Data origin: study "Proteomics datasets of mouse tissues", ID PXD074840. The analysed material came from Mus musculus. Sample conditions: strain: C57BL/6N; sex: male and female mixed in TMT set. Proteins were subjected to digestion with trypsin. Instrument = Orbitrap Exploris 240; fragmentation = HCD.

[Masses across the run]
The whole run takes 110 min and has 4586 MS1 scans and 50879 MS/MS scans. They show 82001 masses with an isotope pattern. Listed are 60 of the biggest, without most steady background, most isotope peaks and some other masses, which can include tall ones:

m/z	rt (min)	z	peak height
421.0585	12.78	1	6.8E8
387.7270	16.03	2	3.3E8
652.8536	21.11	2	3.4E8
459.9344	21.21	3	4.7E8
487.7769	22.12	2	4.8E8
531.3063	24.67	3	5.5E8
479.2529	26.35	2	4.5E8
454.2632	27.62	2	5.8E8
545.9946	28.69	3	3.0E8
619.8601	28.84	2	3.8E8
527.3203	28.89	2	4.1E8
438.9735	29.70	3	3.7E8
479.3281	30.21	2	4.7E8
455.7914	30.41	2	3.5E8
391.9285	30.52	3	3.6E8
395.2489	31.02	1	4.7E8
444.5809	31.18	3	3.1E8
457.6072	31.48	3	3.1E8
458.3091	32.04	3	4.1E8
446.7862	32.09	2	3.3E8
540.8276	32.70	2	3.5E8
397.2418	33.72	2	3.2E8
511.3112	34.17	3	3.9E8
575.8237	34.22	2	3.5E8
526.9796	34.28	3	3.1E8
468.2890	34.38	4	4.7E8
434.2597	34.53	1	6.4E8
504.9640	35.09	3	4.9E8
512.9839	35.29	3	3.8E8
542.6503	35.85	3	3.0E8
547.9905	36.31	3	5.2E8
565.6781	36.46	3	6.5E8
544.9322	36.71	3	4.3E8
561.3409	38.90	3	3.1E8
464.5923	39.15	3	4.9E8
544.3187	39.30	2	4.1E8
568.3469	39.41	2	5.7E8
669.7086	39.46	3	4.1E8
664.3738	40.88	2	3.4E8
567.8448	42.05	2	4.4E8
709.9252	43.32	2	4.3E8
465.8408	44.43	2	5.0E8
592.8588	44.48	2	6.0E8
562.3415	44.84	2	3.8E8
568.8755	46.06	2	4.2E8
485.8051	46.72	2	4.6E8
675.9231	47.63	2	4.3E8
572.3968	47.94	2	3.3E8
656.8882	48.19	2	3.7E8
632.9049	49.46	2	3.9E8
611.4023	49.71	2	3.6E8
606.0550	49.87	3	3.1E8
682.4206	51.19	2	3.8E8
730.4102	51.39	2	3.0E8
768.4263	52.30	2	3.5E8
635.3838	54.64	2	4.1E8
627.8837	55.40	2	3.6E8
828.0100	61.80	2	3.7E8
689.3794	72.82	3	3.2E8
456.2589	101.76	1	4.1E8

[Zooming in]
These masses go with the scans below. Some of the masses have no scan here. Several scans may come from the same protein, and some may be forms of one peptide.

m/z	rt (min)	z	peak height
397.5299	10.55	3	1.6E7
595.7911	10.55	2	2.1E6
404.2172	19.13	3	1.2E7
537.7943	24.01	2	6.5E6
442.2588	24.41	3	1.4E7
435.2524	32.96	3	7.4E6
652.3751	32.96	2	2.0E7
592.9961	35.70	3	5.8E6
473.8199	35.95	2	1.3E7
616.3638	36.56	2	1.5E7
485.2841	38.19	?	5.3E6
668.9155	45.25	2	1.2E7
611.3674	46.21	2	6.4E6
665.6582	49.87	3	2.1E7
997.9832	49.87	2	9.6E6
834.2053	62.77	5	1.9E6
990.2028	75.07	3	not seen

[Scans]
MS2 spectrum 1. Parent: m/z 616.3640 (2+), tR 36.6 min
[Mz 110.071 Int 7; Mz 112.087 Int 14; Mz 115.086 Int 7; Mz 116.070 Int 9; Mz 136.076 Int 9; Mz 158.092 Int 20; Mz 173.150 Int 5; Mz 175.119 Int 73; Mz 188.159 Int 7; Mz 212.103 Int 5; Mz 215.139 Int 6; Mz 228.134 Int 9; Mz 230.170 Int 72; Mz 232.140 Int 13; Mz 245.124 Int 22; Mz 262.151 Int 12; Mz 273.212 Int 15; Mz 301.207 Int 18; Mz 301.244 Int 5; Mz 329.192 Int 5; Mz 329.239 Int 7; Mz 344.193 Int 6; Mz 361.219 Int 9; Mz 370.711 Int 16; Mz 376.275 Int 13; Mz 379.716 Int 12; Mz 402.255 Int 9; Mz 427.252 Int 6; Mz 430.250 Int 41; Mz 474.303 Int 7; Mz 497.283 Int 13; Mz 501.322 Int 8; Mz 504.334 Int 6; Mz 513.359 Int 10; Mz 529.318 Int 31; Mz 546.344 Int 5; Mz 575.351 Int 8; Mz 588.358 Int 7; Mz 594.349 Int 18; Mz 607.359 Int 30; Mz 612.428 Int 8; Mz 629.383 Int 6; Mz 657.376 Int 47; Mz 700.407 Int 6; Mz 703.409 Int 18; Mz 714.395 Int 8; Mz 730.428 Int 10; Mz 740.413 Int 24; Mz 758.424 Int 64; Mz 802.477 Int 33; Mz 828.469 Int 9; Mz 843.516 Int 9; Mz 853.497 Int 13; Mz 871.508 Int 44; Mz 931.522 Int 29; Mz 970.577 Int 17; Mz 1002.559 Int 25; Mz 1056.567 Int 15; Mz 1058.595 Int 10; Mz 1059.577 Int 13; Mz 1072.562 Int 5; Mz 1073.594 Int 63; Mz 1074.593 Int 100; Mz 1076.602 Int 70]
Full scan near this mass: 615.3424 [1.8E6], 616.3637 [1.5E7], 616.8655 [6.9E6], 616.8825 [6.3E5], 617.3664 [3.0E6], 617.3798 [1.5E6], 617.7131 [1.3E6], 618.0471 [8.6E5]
Candidate: [TMT6plex]-AEVQTLVSR - near certain, 99%
From: Choline dehydrogenase, mitochondrial (Chdh, Q8BJ64)
Peak annotations:
y1: 175.119
whole tag: 230.170
b5: 758.424
b4: 657.376
b6: 871.508
b2: 430.250
y7: 802.477
b3: 529.318
parent-H2O^2+: 607.359
y8: 931.522
b5-H2O: 740.413
y2-NH3: 245.124
y1-NH3: 158.092
b1: 301.207
y6: 703.409
b7: 970.577
a1: 273.212
Imm-R-NH3: 112.087
b6-H2O: 853.497
y2: 262.151
a5: 730.428
a2: 402.255
a6: 843.516
internal VQ: 228.134
y3: 361.219
a3: 501.322
y5: 575.351
y4: 474.303
internal TL: 215.139
a4: 629.383
y3-NH3: 344.193

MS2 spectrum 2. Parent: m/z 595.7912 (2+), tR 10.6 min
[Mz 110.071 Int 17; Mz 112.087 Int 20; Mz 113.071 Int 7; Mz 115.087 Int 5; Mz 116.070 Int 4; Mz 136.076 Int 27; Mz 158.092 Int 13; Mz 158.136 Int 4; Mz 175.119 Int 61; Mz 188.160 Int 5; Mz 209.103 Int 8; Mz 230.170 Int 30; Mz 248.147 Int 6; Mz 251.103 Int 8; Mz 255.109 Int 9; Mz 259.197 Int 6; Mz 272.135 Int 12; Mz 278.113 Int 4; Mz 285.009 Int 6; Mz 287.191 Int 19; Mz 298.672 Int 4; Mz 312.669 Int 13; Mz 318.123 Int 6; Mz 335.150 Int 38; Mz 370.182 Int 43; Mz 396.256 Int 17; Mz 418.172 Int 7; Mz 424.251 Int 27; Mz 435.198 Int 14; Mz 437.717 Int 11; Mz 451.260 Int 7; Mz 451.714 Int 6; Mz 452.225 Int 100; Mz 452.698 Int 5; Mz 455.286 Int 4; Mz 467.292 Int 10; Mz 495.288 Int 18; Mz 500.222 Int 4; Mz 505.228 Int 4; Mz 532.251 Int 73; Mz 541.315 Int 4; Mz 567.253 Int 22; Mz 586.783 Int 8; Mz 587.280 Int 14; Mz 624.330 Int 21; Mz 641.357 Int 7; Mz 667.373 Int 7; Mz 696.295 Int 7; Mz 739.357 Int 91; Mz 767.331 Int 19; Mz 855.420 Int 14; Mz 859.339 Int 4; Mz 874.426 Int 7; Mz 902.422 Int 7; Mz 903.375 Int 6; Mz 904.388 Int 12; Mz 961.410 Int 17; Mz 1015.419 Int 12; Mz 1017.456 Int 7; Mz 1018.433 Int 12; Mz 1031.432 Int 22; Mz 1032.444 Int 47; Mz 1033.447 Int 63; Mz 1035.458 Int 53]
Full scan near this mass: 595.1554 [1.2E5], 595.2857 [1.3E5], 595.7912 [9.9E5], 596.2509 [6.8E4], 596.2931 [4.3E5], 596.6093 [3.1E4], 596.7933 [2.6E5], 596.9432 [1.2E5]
Candidate: [TMT6plex]-GHAEDYNR - near certain, 99%
From: Choline dehydrogenase, mitochondrial (Chdh, Q8BJ64)
Peak annotations:
y3: 452.225
b5: 739.357
y1: 175.119
b5^2+: 370.182
whole tag: 230.170
b2: 424.251
Imm-Y: 136.076
y4: 567.253
b4: 624.330
Imm-R-NH3: 112.087
y6: 767.331
b1: 287.191
b3: 495.288
a2: 396.256
Imm-H: 110.071
parent-NH3^2+: 587.280
y3-NH3: 435.198
b4^2+: 312.669
y1-NH3: 158.092
y2-NH3: 272.135
y7: 904.388
a3: 467.292
internal HA: 209.103
parent-H2O^2+: 586.783
y5: 696.295
b6: 902.422
a6: 874.426
a1: 259.197
b6^2+: 451.714
y7^2+: 452.698
b7-NH3^2+: 500.222
internal YN: 278.113

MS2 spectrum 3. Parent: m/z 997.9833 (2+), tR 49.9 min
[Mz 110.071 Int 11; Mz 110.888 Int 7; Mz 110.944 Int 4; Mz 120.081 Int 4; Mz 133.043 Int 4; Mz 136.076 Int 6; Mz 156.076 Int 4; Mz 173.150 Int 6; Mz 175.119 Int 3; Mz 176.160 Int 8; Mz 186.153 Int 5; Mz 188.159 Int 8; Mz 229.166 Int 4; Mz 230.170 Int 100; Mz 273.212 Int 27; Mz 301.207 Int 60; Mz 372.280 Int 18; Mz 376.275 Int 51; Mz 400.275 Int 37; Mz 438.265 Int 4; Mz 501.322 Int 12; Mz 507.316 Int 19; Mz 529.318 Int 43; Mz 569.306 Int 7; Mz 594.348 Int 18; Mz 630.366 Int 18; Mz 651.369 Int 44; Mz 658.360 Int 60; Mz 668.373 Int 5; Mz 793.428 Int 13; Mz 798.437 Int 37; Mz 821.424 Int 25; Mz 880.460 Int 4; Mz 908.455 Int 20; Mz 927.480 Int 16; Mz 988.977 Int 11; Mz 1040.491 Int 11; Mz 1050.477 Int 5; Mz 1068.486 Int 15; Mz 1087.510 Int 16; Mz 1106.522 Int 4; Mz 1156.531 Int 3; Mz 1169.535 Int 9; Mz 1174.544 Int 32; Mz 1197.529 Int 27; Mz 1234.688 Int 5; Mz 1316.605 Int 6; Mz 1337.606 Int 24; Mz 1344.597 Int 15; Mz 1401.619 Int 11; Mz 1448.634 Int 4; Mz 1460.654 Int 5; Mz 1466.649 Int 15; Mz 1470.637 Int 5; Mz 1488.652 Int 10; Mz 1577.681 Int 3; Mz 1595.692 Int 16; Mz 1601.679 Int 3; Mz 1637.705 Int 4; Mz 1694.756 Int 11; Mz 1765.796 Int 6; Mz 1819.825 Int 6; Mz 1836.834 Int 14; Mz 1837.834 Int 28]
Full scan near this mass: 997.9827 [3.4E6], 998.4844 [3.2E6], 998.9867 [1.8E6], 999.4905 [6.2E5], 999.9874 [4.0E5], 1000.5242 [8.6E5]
Candidate: [TMT6plex]-AVEEYSC[Carbamidomethyl]EFGSMK[TMT6plex] - near certain, 99%
From: Solute carrier family 25 member 3 (Slc25a3, Q8VEM8)
Peak annotations:
whole tag: 230.170
b4: 658.360
b1: 301.207
y1: 376.275
y4: 651.369
b3: 529.318
b2: 400.275
y5: 798.437
y8: 1174.544
a1: 273.212
b8: 1197.529
b5: 821.424
y9: 1337.606
b6: 908.455
y2: 507.316
a2: 372.280
y3: 594.348
a4: 630.366
y7: 1087.510
y11: 1595.692
y6: 927.480
y10: 1466.649
b9: 1344.597
b7: 1068.486
a5: 793.428
a3: 501.322
parent-H2O^2+: 988.977
b10: 1401.619
y12: 1694.756
a7: 1040.491
b11: 1488.652
a8: 1169.535
a9: 1316.605
Imm-Y: 136.076
b11-H2O: 1470.637
a11: 1460.654
b7-H2O: 1050.477
Imm-C(cam): 133.043
Imm-F: 120.081
y10-H2O: 1448.634
a6: 880.460
b12-H2O: 1601.679
y8-H2O: 1156.531
y11-H2O: 1577.681

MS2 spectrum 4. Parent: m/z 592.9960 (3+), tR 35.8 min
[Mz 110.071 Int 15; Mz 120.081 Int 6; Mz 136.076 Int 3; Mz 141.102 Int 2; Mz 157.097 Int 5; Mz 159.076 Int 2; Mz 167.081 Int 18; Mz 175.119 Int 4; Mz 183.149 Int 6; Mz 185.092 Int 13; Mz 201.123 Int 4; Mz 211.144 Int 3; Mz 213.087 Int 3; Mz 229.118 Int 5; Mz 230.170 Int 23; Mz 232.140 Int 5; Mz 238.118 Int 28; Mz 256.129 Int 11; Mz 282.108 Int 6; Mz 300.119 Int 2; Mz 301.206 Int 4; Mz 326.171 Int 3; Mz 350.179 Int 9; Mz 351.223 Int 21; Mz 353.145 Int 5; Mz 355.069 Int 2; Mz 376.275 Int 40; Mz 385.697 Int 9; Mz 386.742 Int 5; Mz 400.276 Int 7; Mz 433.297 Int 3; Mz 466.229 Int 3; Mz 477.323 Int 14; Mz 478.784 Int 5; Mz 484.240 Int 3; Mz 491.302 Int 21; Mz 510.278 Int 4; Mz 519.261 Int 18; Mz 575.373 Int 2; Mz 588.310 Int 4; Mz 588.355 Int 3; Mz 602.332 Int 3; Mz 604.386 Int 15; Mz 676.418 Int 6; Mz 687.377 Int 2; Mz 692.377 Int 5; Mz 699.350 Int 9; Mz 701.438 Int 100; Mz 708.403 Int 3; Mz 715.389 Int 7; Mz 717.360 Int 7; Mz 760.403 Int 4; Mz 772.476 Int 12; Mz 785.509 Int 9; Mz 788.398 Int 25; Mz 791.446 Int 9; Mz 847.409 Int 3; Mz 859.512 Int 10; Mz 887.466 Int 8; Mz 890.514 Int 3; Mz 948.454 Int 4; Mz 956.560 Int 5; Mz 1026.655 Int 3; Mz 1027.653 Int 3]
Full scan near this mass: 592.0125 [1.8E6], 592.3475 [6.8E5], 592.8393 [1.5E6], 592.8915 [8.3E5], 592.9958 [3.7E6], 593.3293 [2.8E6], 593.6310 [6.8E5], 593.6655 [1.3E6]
Candidate: [TMT6plex]-SSDPTAVVDAQTK[TMT6plex] - near certain, 99%
From: Choline dehydrogenase, mitochondrial (Chdh, Q8BJ64)
Peak annotations:
y1: 376.275
b6: 788.398
whole tag: 230.170
b3: 519.261
y2: 477.323
y5: 791.446
b5-H2O: 699.350
b7: 887.466
b5: 717.360
internal SDP-H2O: 282.108
y4: 676.418
a6: 760.403
y6: 890.514
y3-NH3: 588.355
y11^2+: 687.377
internal SDP: 300.119

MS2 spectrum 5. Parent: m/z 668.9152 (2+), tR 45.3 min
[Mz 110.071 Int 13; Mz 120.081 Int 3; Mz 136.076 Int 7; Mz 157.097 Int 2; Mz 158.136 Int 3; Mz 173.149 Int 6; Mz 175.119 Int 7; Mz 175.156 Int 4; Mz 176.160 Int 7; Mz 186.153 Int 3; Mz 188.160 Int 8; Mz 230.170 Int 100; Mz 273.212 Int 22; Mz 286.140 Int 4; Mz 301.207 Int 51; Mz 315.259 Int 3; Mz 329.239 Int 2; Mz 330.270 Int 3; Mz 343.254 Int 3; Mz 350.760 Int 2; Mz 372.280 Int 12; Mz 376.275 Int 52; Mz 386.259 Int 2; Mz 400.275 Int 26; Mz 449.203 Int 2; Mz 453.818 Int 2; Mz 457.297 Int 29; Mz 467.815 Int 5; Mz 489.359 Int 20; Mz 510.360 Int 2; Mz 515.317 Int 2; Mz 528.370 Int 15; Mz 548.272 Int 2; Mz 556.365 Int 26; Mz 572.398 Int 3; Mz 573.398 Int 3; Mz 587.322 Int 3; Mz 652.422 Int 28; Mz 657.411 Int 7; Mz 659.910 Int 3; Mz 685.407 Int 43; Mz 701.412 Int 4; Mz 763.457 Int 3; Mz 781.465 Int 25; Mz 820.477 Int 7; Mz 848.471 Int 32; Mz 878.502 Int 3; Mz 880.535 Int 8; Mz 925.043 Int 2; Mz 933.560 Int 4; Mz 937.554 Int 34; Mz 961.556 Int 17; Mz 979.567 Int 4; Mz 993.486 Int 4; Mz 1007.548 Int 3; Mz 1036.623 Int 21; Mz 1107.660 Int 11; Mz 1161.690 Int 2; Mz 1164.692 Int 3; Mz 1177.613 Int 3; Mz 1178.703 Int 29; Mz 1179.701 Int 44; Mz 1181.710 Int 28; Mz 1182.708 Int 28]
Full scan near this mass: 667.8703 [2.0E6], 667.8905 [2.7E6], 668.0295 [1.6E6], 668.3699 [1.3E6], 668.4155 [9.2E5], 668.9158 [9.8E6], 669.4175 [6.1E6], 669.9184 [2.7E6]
Candidate: [TMT6plex]-AVGVEYIK[TMT6plex] - near certain, 99%
From: Choline dehydrogenase, mitochondrial (Chdh, Q8BJ64)
Peak annotations:
whole tag: 230.170
y1: 376.275
b1: 301.207
b5: 685.407
y6: 937.554
b6: 848.471
b3: 457.297
y3: 652.422
b2: 400.275
b4: 556.365
y4: 781.465
a1: 273.212
y7: 1036.623
y2: 489.359
b7: 961.556
a4: 528.370
a2: 372.280
y5: 880.535
a5: 657.411
a6: 820.477
Imm-Y: 136.076
a7: 933.560
internal GVE: 286.140
y4-H2O: 763.457
parent-H2O^2+: 659.910
internal VG: 157.097
internal GVEY: 449.203

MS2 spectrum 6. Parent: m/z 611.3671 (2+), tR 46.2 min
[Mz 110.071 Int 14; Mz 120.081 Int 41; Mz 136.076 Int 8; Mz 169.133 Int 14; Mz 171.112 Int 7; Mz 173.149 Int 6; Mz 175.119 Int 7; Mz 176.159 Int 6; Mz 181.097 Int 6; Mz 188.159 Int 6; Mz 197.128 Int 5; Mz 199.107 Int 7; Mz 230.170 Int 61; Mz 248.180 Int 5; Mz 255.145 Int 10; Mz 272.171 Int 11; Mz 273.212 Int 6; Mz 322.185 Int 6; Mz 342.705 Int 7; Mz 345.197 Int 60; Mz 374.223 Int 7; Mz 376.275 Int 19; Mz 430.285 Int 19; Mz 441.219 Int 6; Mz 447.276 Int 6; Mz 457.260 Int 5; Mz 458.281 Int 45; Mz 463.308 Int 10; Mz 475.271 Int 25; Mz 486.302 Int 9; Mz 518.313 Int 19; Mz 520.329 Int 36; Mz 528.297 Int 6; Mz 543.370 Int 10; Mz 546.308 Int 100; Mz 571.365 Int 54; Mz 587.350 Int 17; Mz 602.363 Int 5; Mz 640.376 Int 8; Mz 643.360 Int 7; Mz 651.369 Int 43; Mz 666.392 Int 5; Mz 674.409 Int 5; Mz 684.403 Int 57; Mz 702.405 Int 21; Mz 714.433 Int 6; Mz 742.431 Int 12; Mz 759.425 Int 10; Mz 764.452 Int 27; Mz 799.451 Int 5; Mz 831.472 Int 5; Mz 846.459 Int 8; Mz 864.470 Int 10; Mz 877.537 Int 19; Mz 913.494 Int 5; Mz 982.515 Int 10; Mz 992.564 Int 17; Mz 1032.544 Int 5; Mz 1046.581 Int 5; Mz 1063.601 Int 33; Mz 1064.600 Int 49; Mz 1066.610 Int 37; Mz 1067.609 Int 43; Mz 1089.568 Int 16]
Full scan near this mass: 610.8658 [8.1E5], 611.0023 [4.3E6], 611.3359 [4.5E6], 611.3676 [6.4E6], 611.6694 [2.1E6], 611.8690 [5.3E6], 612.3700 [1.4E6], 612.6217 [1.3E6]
Candidate: [TMT6plex]-DLLMGSK[TMT6plex] - near certain, 99%
From: Choline dehydrogenase, mitochondrial (Chdh, Q8BJ64)
Peak annotations:
whole tag: 230.170
b1: 345.197
b3: 571.365
b2: 458.281
y4: 651.369
y3: 520.329
y5: 764.452
b4: 702.405
y6: 877.537
y1: 376.275
a2: 430.285
y2: 463.308
b5: 759.425
a3: 543.370
b6: 846.459
a4: 674.409
parent-H2O^2+: 602.363

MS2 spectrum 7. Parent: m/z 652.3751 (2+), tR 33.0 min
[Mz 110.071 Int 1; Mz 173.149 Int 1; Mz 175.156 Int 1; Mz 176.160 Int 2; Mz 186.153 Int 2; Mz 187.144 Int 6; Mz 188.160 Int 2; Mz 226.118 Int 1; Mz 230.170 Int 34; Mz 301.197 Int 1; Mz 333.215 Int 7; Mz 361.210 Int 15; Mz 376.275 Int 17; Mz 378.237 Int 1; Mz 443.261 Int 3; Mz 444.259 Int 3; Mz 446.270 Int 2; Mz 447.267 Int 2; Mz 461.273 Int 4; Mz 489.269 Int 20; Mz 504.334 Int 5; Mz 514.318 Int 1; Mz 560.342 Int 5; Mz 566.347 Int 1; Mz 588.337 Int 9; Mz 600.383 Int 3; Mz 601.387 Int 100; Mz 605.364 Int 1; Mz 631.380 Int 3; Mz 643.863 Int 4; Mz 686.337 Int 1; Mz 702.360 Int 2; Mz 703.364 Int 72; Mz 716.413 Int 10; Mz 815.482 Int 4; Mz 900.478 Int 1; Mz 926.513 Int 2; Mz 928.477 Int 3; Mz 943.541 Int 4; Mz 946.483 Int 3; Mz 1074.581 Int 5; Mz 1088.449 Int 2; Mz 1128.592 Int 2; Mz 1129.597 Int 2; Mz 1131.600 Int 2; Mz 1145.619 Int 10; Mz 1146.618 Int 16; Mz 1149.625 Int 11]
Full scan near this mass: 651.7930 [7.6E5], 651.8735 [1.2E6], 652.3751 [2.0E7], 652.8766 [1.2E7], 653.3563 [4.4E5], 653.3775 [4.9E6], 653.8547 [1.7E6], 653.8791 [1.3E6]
Candidate: [TMT6plex]-MQVDPQK[TMT6plex] - near certain, 99%
From: Solute carrier family 25 member 3 (Slc25a3, Q8VEM8)
Peak annotations:
y3: 601.387
b4: 703.364
whole tag: 230.170
b2: 489.269
y1: 376.275
b1: 361.210
y4: 716.413
b3: 588.337
a1: 333.215
a3: 560.342
y2: 504.334
y5: 815.482
y6: 943.541
a2: 461.273
parent-NH3^2+: 643.863
b6: 928.477
y6-NH3: 926.513
internal PQ: 226.118
a6: 900.478
b4-NH3: 686.337

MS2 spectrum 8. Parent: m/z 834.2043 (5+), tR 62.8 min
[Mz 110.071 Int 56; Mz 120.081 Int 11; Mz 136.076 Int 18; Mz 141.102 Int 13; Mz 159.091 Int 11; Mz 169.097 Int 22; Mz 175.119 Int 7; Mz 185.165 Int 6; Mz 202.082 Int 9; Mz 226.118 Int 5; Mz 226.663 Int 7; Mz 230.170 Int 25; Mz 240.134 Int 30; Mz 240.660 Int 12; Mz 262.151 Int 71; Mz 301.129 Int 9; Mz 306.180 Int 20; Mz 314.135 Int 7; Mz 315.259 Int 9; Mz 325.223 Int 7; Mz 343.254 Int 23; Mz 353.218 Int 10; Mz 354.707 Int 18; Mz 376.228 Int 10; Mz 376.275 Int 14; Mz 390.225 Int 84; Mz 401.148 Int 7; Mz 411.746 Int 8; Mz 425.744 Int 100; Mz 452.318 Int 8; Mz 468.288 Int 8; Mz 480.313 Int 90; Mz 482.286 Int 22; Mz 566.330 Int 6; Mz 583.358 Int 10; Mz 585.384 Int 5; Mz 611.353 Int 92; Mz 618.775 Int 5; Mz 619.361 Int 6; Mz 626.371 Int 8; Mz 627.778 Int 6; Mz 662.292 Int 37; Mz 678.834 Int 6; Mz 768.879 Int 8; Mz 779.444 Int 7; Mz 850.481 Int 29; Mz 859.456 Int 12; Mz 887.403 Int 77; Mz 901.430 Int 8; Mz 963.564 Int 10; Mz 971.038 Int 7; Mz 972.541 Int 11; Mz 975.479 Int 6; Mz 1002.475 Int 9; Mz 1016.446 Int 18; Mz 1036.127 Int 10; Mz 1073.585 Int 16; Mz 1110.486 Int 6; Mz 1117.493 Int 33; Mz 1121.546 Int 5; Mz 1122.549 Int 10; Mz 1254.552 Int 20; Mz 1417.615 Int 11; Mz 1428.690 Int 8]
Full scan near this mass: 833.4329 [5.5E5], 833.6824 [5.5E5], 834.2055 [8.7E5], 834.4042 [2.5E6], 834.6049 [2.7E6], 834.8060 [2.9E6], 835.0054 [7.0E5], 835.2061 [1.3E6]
Candidate: [TMT6plex]-IHMPAALVSNLC[Carbamidomethyl]DDK[TMT6plex]YNWYYHTEPQPGMDSR - near certain, 99%
From: Choline dehydrogenase, mitochondrial (Chdh, Q8BJ64)
Peak annotations:
b6^2+: 425.744
b3: 611.353
b2: 480.313
b5^2+: 390.225
y8: 887.403
y2: 262.151
Imm-H: 110.071
y6: 662.292
y10: 1117.493
internal PAA: 240.134
b6: 850.481
whole tag: 230.170
b1: 343.254
internal PA: 169.097
b7^2+: 482.286
b3^2+: 306.180
y11: 1254.552
y9: 1016.446
b4^2+: 354.707
Imm-Y: 136.076
internal PA-CO: 141.102
b2^2+: 240.660
Imm-W: 159.091
y12: 1417.615
internal PAAL: 353.218
a3: 583.358
b7: 963.564
a1: 315.259
internal NW: 301.129
internal SN: 202.082
a2: 452.318
b5: 779.444
internal PGMD: 401.148
y1: 175.119
y11^2+: 627.778
b9-H2O^2+: 566.330
internal PQ: 226.118
y11-H2O^2+: 618.775

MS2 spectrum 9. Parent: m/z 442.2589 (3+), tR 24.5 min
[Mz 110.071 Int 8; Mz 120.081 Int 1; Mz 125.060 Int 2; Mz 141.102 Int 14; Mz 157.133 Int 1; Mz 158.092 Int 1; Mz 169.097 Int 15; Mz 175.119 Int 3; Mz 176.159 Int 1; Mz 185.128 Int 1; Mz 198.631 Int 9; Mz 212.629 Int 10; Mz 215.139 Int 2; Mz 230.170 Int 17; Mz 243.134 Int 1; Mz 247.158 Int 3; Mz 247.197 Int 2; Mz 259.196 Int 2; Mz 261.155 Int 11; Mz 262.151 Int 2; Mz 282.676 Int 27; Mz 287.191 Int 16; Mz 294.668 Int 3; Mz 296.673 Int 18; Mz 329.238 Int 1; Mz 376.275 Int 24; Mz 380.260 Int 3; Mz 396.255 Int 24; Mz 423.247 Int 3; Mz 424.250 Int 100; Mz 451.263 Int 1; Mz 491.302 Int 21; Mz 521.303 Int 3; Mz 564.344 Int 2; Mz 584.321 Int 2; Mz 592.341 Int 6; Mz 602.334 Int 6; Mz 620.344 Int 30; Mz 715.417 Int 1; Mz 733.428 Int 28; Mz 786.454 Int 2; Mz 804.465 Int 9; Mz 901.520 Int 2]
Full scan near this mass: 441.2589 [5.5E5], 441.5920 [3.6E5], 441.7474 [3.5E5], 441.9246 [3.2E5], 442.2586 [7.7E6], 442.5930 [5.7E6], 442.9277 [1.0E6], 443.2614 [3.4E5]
Candidate: [TMT6plex]-GHPALEDK[TMT6plex] - near certain, 99%
From: Choline dehydrogenase, mitochondrial (Chdh, Q8BJ64)
Peak annotations:
b2: 424.250
y3: 620.344
y4: 733.428
y1: 376.275
a2: 396.255
y2: 491.302
b4^2+: 296.673
whole tag: 230.170
b1: 287.191
internal PA: 169.097
internal PA-CO: 141.102
b3^2+: 261.155
b2^2+: 212.629
y5: 804.465
Imm-H: 110.071
b4: 592.341
y3-H2O: 602.334
b3: 521.303
a1: 259.196
a4: 564.344
y5-H2O: 786.454
internal LE-CO: 215.139
y6: 901.520
y6^2+: 451.263
internal AL-CO: 157.133
internal LE: 243.134
y4-H2O: 715.417
internal AL: 185.128

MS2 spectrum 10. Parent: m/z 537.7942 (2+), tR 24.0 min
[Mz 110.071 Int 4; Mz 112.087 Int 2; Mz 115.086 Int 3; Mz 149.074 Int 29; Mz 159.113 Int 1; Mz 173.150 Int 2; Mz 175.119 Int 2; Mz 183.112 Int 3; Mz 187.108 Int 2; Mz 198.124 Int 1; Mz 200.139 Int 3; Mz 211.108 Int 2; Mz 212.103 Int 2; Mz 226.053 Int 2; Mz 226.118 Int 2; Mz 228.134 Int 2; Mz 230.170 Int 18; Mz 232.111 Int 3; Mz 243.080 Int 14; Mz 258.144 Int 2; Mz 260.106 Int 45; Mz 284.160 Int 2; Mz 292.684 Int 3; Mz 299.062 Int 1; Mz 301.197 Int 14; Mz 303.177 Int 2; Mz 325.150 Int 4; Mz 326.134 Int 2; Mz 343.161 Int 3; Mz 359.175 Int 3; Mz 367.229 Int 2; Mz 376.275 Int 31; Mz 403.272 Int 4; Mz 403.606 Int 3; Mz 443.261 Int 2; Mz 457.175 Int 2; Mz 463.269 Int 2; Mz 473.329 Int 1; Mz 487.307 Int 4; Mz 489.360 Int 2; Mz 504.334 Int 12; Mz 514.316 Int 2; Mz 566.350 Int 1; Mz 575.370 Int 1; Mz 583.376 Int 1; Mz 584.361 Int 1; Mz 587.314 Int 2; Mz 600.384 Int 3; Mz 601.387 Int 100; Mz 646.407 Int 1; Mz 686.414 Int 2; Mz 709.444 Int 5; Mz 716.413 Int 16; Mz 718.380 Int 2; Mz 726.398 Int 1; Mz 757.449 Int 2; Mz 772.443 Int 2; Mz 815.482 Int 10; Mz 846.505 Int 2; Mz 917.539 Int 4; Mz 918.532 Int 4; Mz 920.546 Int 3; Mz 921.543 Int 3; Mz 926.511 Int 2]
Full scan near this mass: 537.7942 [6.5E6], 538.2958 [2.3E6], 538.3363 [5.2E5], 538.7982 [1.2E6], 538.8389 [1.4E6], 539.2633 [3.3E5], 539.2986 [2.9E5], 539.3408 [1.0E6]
Compared with scan 7, this peptide measures about 229.16 Da lighter. Shared peaks include scan 7's y1, y2, y3, y4 and y5. Shifted by that mass: that scan's b2 to 260.106, b3 to 359.175.
Candidate: MQVDPQK[TMT6plex] - near certain, 99%
From: Solute carrier family 25 member 3 (Slc25a3, Q8VEM8)
Peak annotations:
y3: 601.387
b2: 260.106
y1: 376.275
whole tag: 230.170
y4: 716.413
b2-NH3: 243.080
y2: 504.334
y5: 815.482
y2-NH3: 487.307
internal QV-CO: 200.139
internal QVD: 343.161
a2: 232.111
b3: 359.175
internal PQ: 226.118
y6-NH3: 926.511
y6-H2O^2+: 463.269
internal QV: 228.134
b4-NH3: 457.175
y3-H2O: 583.376
y3-NH3: 584.361
internal PQ-CO: 198.124

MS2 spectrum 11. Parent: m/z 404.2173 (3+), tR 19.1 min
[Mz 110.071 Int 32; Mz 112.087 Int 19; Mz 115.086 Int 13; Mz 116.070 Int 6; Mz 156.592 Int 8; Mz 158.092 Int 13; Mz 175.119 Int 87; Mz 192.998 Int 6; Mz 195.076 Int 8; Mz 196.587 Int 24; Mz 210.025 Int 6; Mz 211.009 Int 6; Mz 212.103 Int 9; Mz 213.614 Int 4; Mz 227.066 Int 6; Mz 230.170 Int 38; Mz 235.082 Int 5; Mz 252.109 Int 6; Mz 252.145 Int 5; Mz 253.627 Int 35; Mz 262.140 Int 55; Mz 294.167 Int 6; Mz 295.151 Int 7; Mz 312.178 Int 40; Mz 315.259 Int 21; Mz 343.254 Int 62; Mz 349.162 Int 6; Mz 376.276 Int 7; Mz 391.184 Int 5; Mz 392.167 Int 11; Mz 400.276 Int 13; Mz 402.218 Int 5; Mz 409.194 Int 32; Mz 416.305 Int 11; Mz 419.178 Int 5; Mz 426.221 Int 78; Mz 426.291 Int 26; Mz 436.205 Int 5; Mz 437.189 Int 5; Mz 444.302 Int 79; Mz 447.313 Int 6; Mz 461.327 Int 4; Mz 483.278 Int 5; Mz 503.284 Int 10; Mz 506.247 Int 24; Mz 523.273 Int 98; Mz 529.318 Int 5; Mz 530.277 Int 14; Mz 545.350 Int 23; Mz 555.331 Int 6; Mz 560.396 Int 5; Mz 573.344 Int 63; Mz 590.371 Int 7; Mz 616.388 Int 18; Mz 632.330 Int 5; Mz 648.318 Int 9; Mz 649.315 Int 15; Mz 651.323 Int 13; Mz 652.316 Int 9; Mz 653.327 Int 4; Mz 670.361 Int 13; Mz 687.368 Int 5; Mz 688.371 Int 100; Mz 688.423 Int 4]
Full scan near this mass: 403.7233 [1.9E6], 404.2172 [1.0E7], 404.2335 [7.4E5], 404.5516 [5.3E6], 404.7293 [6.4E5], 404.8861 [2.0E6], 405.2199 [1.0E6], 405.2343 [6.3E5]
Candidate: [TMT6plex]-LTEDPNHR - near certain, 99%
From: Choline dehydrogenase, mitochondrial (Chdh, Q8BJ64)
Peak annotations:
b4: 688.371
y4: 523.273
y1: 175.119
b2: 444.302
y3: 426.221
b3: 573.344
b1: 343.254
y4^2+: 262.140
y2: 312.178
whole tag: 230.170
y4-NH3^2+: 253.627
Imm-H: 110.071
y3-NH3: 409.194
b2-H2O: 426.291
y4-NH3: 506.247
a3: 545.350
a1: 315.259
Imm-R-NH3: 112.087
y1-NH3: 158.092
b4-H2O: 670.361
a2: 416.305
internal PN: 212.103
y2^2+: 156.592
y2-NH3: 295.151
y2-H2O: 294.167
internal NH: 252.109
internal PNH: 349.162
b3-H2O: 555.331
y3^2+: 213.614

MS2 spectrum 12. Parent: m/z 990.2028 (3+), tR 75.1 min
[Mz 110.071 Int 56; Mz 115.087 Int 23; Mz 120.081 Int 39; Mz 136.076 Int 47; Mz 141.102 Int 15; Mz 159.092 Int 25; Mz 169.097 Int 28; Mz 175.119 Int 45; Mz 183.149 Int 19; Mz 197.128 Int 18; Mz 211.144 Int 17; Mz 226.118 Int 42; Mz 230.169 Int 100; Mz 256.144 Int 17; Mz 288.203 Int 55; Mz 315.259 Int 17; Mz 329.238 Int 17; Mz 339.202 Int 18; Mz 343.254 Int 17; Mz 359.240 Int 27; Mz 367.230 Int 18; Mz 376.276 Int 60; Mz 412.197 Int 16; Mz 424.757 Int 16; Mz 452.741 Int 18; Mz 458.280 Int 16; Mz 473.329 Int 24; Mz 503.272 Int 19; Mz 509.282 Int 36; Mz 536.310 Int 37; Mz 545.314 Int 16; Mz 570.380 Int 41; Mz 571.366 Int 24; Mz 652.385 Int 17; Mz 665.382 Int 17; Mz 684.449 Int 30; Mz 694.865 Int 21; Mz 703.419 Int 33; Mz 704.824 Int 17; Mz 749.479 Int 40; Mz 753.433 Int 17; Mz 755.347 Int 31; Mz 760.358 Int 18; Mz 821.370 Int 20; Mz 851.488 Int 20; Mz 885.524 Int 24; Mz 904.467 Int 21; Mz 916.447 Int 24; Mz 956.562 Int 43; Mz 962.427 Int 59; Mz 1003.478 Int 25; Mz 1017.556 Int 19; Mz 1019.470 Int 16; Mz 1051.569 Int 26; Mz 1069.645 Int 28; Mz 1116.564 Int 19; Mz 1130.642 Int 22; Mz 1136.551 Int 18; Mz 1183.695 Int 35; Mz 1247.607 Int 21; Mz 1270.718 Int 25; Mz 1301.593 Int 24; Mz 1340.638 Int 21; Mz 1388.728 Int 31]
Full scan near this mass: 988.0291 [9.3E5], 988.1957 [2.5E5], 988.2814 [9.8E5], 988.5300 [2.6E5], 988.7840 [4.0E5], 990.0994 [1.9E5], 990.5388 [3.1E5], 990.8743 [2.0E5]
Candidate: [TMT6plex]-EVILSGGAINSPQLLMLSGVGNADDLR - near certain, 98%
From: Choline dehydrogenase, mitochondrial (Chdh, Q8BJ64)
Peak annotations:
whole tag: 230.169
y2: 288.203
y1: 175.119
b8: 956.562
b10: 1183.695
b4: 684.449
b9: 1069.645
y10: 1003.478
b11: 1270.718
y9: 916.447
b3: 571.366
b7: 885.524
y12: 1247.607
y11: 1116.564
y7: 760.358
internal PQL: 339.202
b2: 458.280

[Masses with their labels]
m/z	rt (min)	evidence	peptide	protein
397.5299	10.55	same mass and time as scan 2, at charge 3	[TMT6plex]-GHAEDYNR	Chdh
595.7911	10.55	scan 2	[TMT6plex]-GHAEDYNR	Chdh
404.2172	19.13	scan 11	[TMT6plex]-LTEDPNHR	Chdh
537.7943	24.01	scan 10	MQVDPQK[TMT6plex]	Slc25a3
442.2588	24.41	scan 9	[TMT6plex]-GHPALEDK[TMT6plex]	Chdh
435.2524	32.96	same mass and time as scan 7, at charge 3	[TMT6plex]-MQVDPQK[TMT6plex]	Slc25a3
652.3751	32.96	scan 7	[TMT6plex]-MQVDPQK[TMT6plex]	Slc25a3
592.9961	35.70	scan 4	[TMT6plex]-SSDPTAVVDAQTK[TMT6plex]	Chdh
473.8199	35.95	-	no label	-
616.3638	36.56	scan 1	[TMT6plex]-AEVQTLVSR	Chdh
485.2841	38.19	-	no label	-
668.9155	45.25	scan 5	[TMT6plex]-AVGVEYIK[TMT6plex]	Chdh
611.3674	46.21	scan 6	[TMT6plex]-DLLMGSK[TMT6plex]	Chdh
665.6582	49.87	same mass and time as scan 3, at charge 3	[TMT6plex]-AVEEYSC[Carbamidomethyl]EFGSMK[TMT6plex]	Slc25a3
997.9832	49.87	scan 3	[TMT6plex]-AVEEYSC[Carbamidomethyl]EFGSMK[TMT6plex]	Slc25a3
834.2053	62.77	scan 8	[TMT6plex]-IHMPAALVSNLC[Carbamidomethyl]DDK[TMT6plex]YNWYYHTEPQPGMDSR	Chdh
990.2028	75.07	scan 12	[TMT6plex]-EVILSGGAINSPQLLMLSGVGNADDLR	Chdh

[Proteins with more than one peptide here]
- Scans 1, 2, 4, 5, 6, 8, 9, 11 and 12: 9 peptides of Choline dehydrogenase, mitochondrial (Chdh, Q8BJ64). These scans cover residues 61-68, 78-84, 90-120, 144-151, 258-266, 274-281, 293-319, 523-535 and 575-582 of its 596 residues.
- Scans 3, 7 and 10: 2 peptides of Solute carrier family 25 member 3 (Slc25a3, Q8VEM8). These scans cover residues 46-58 and 88-94 of its 357 residues.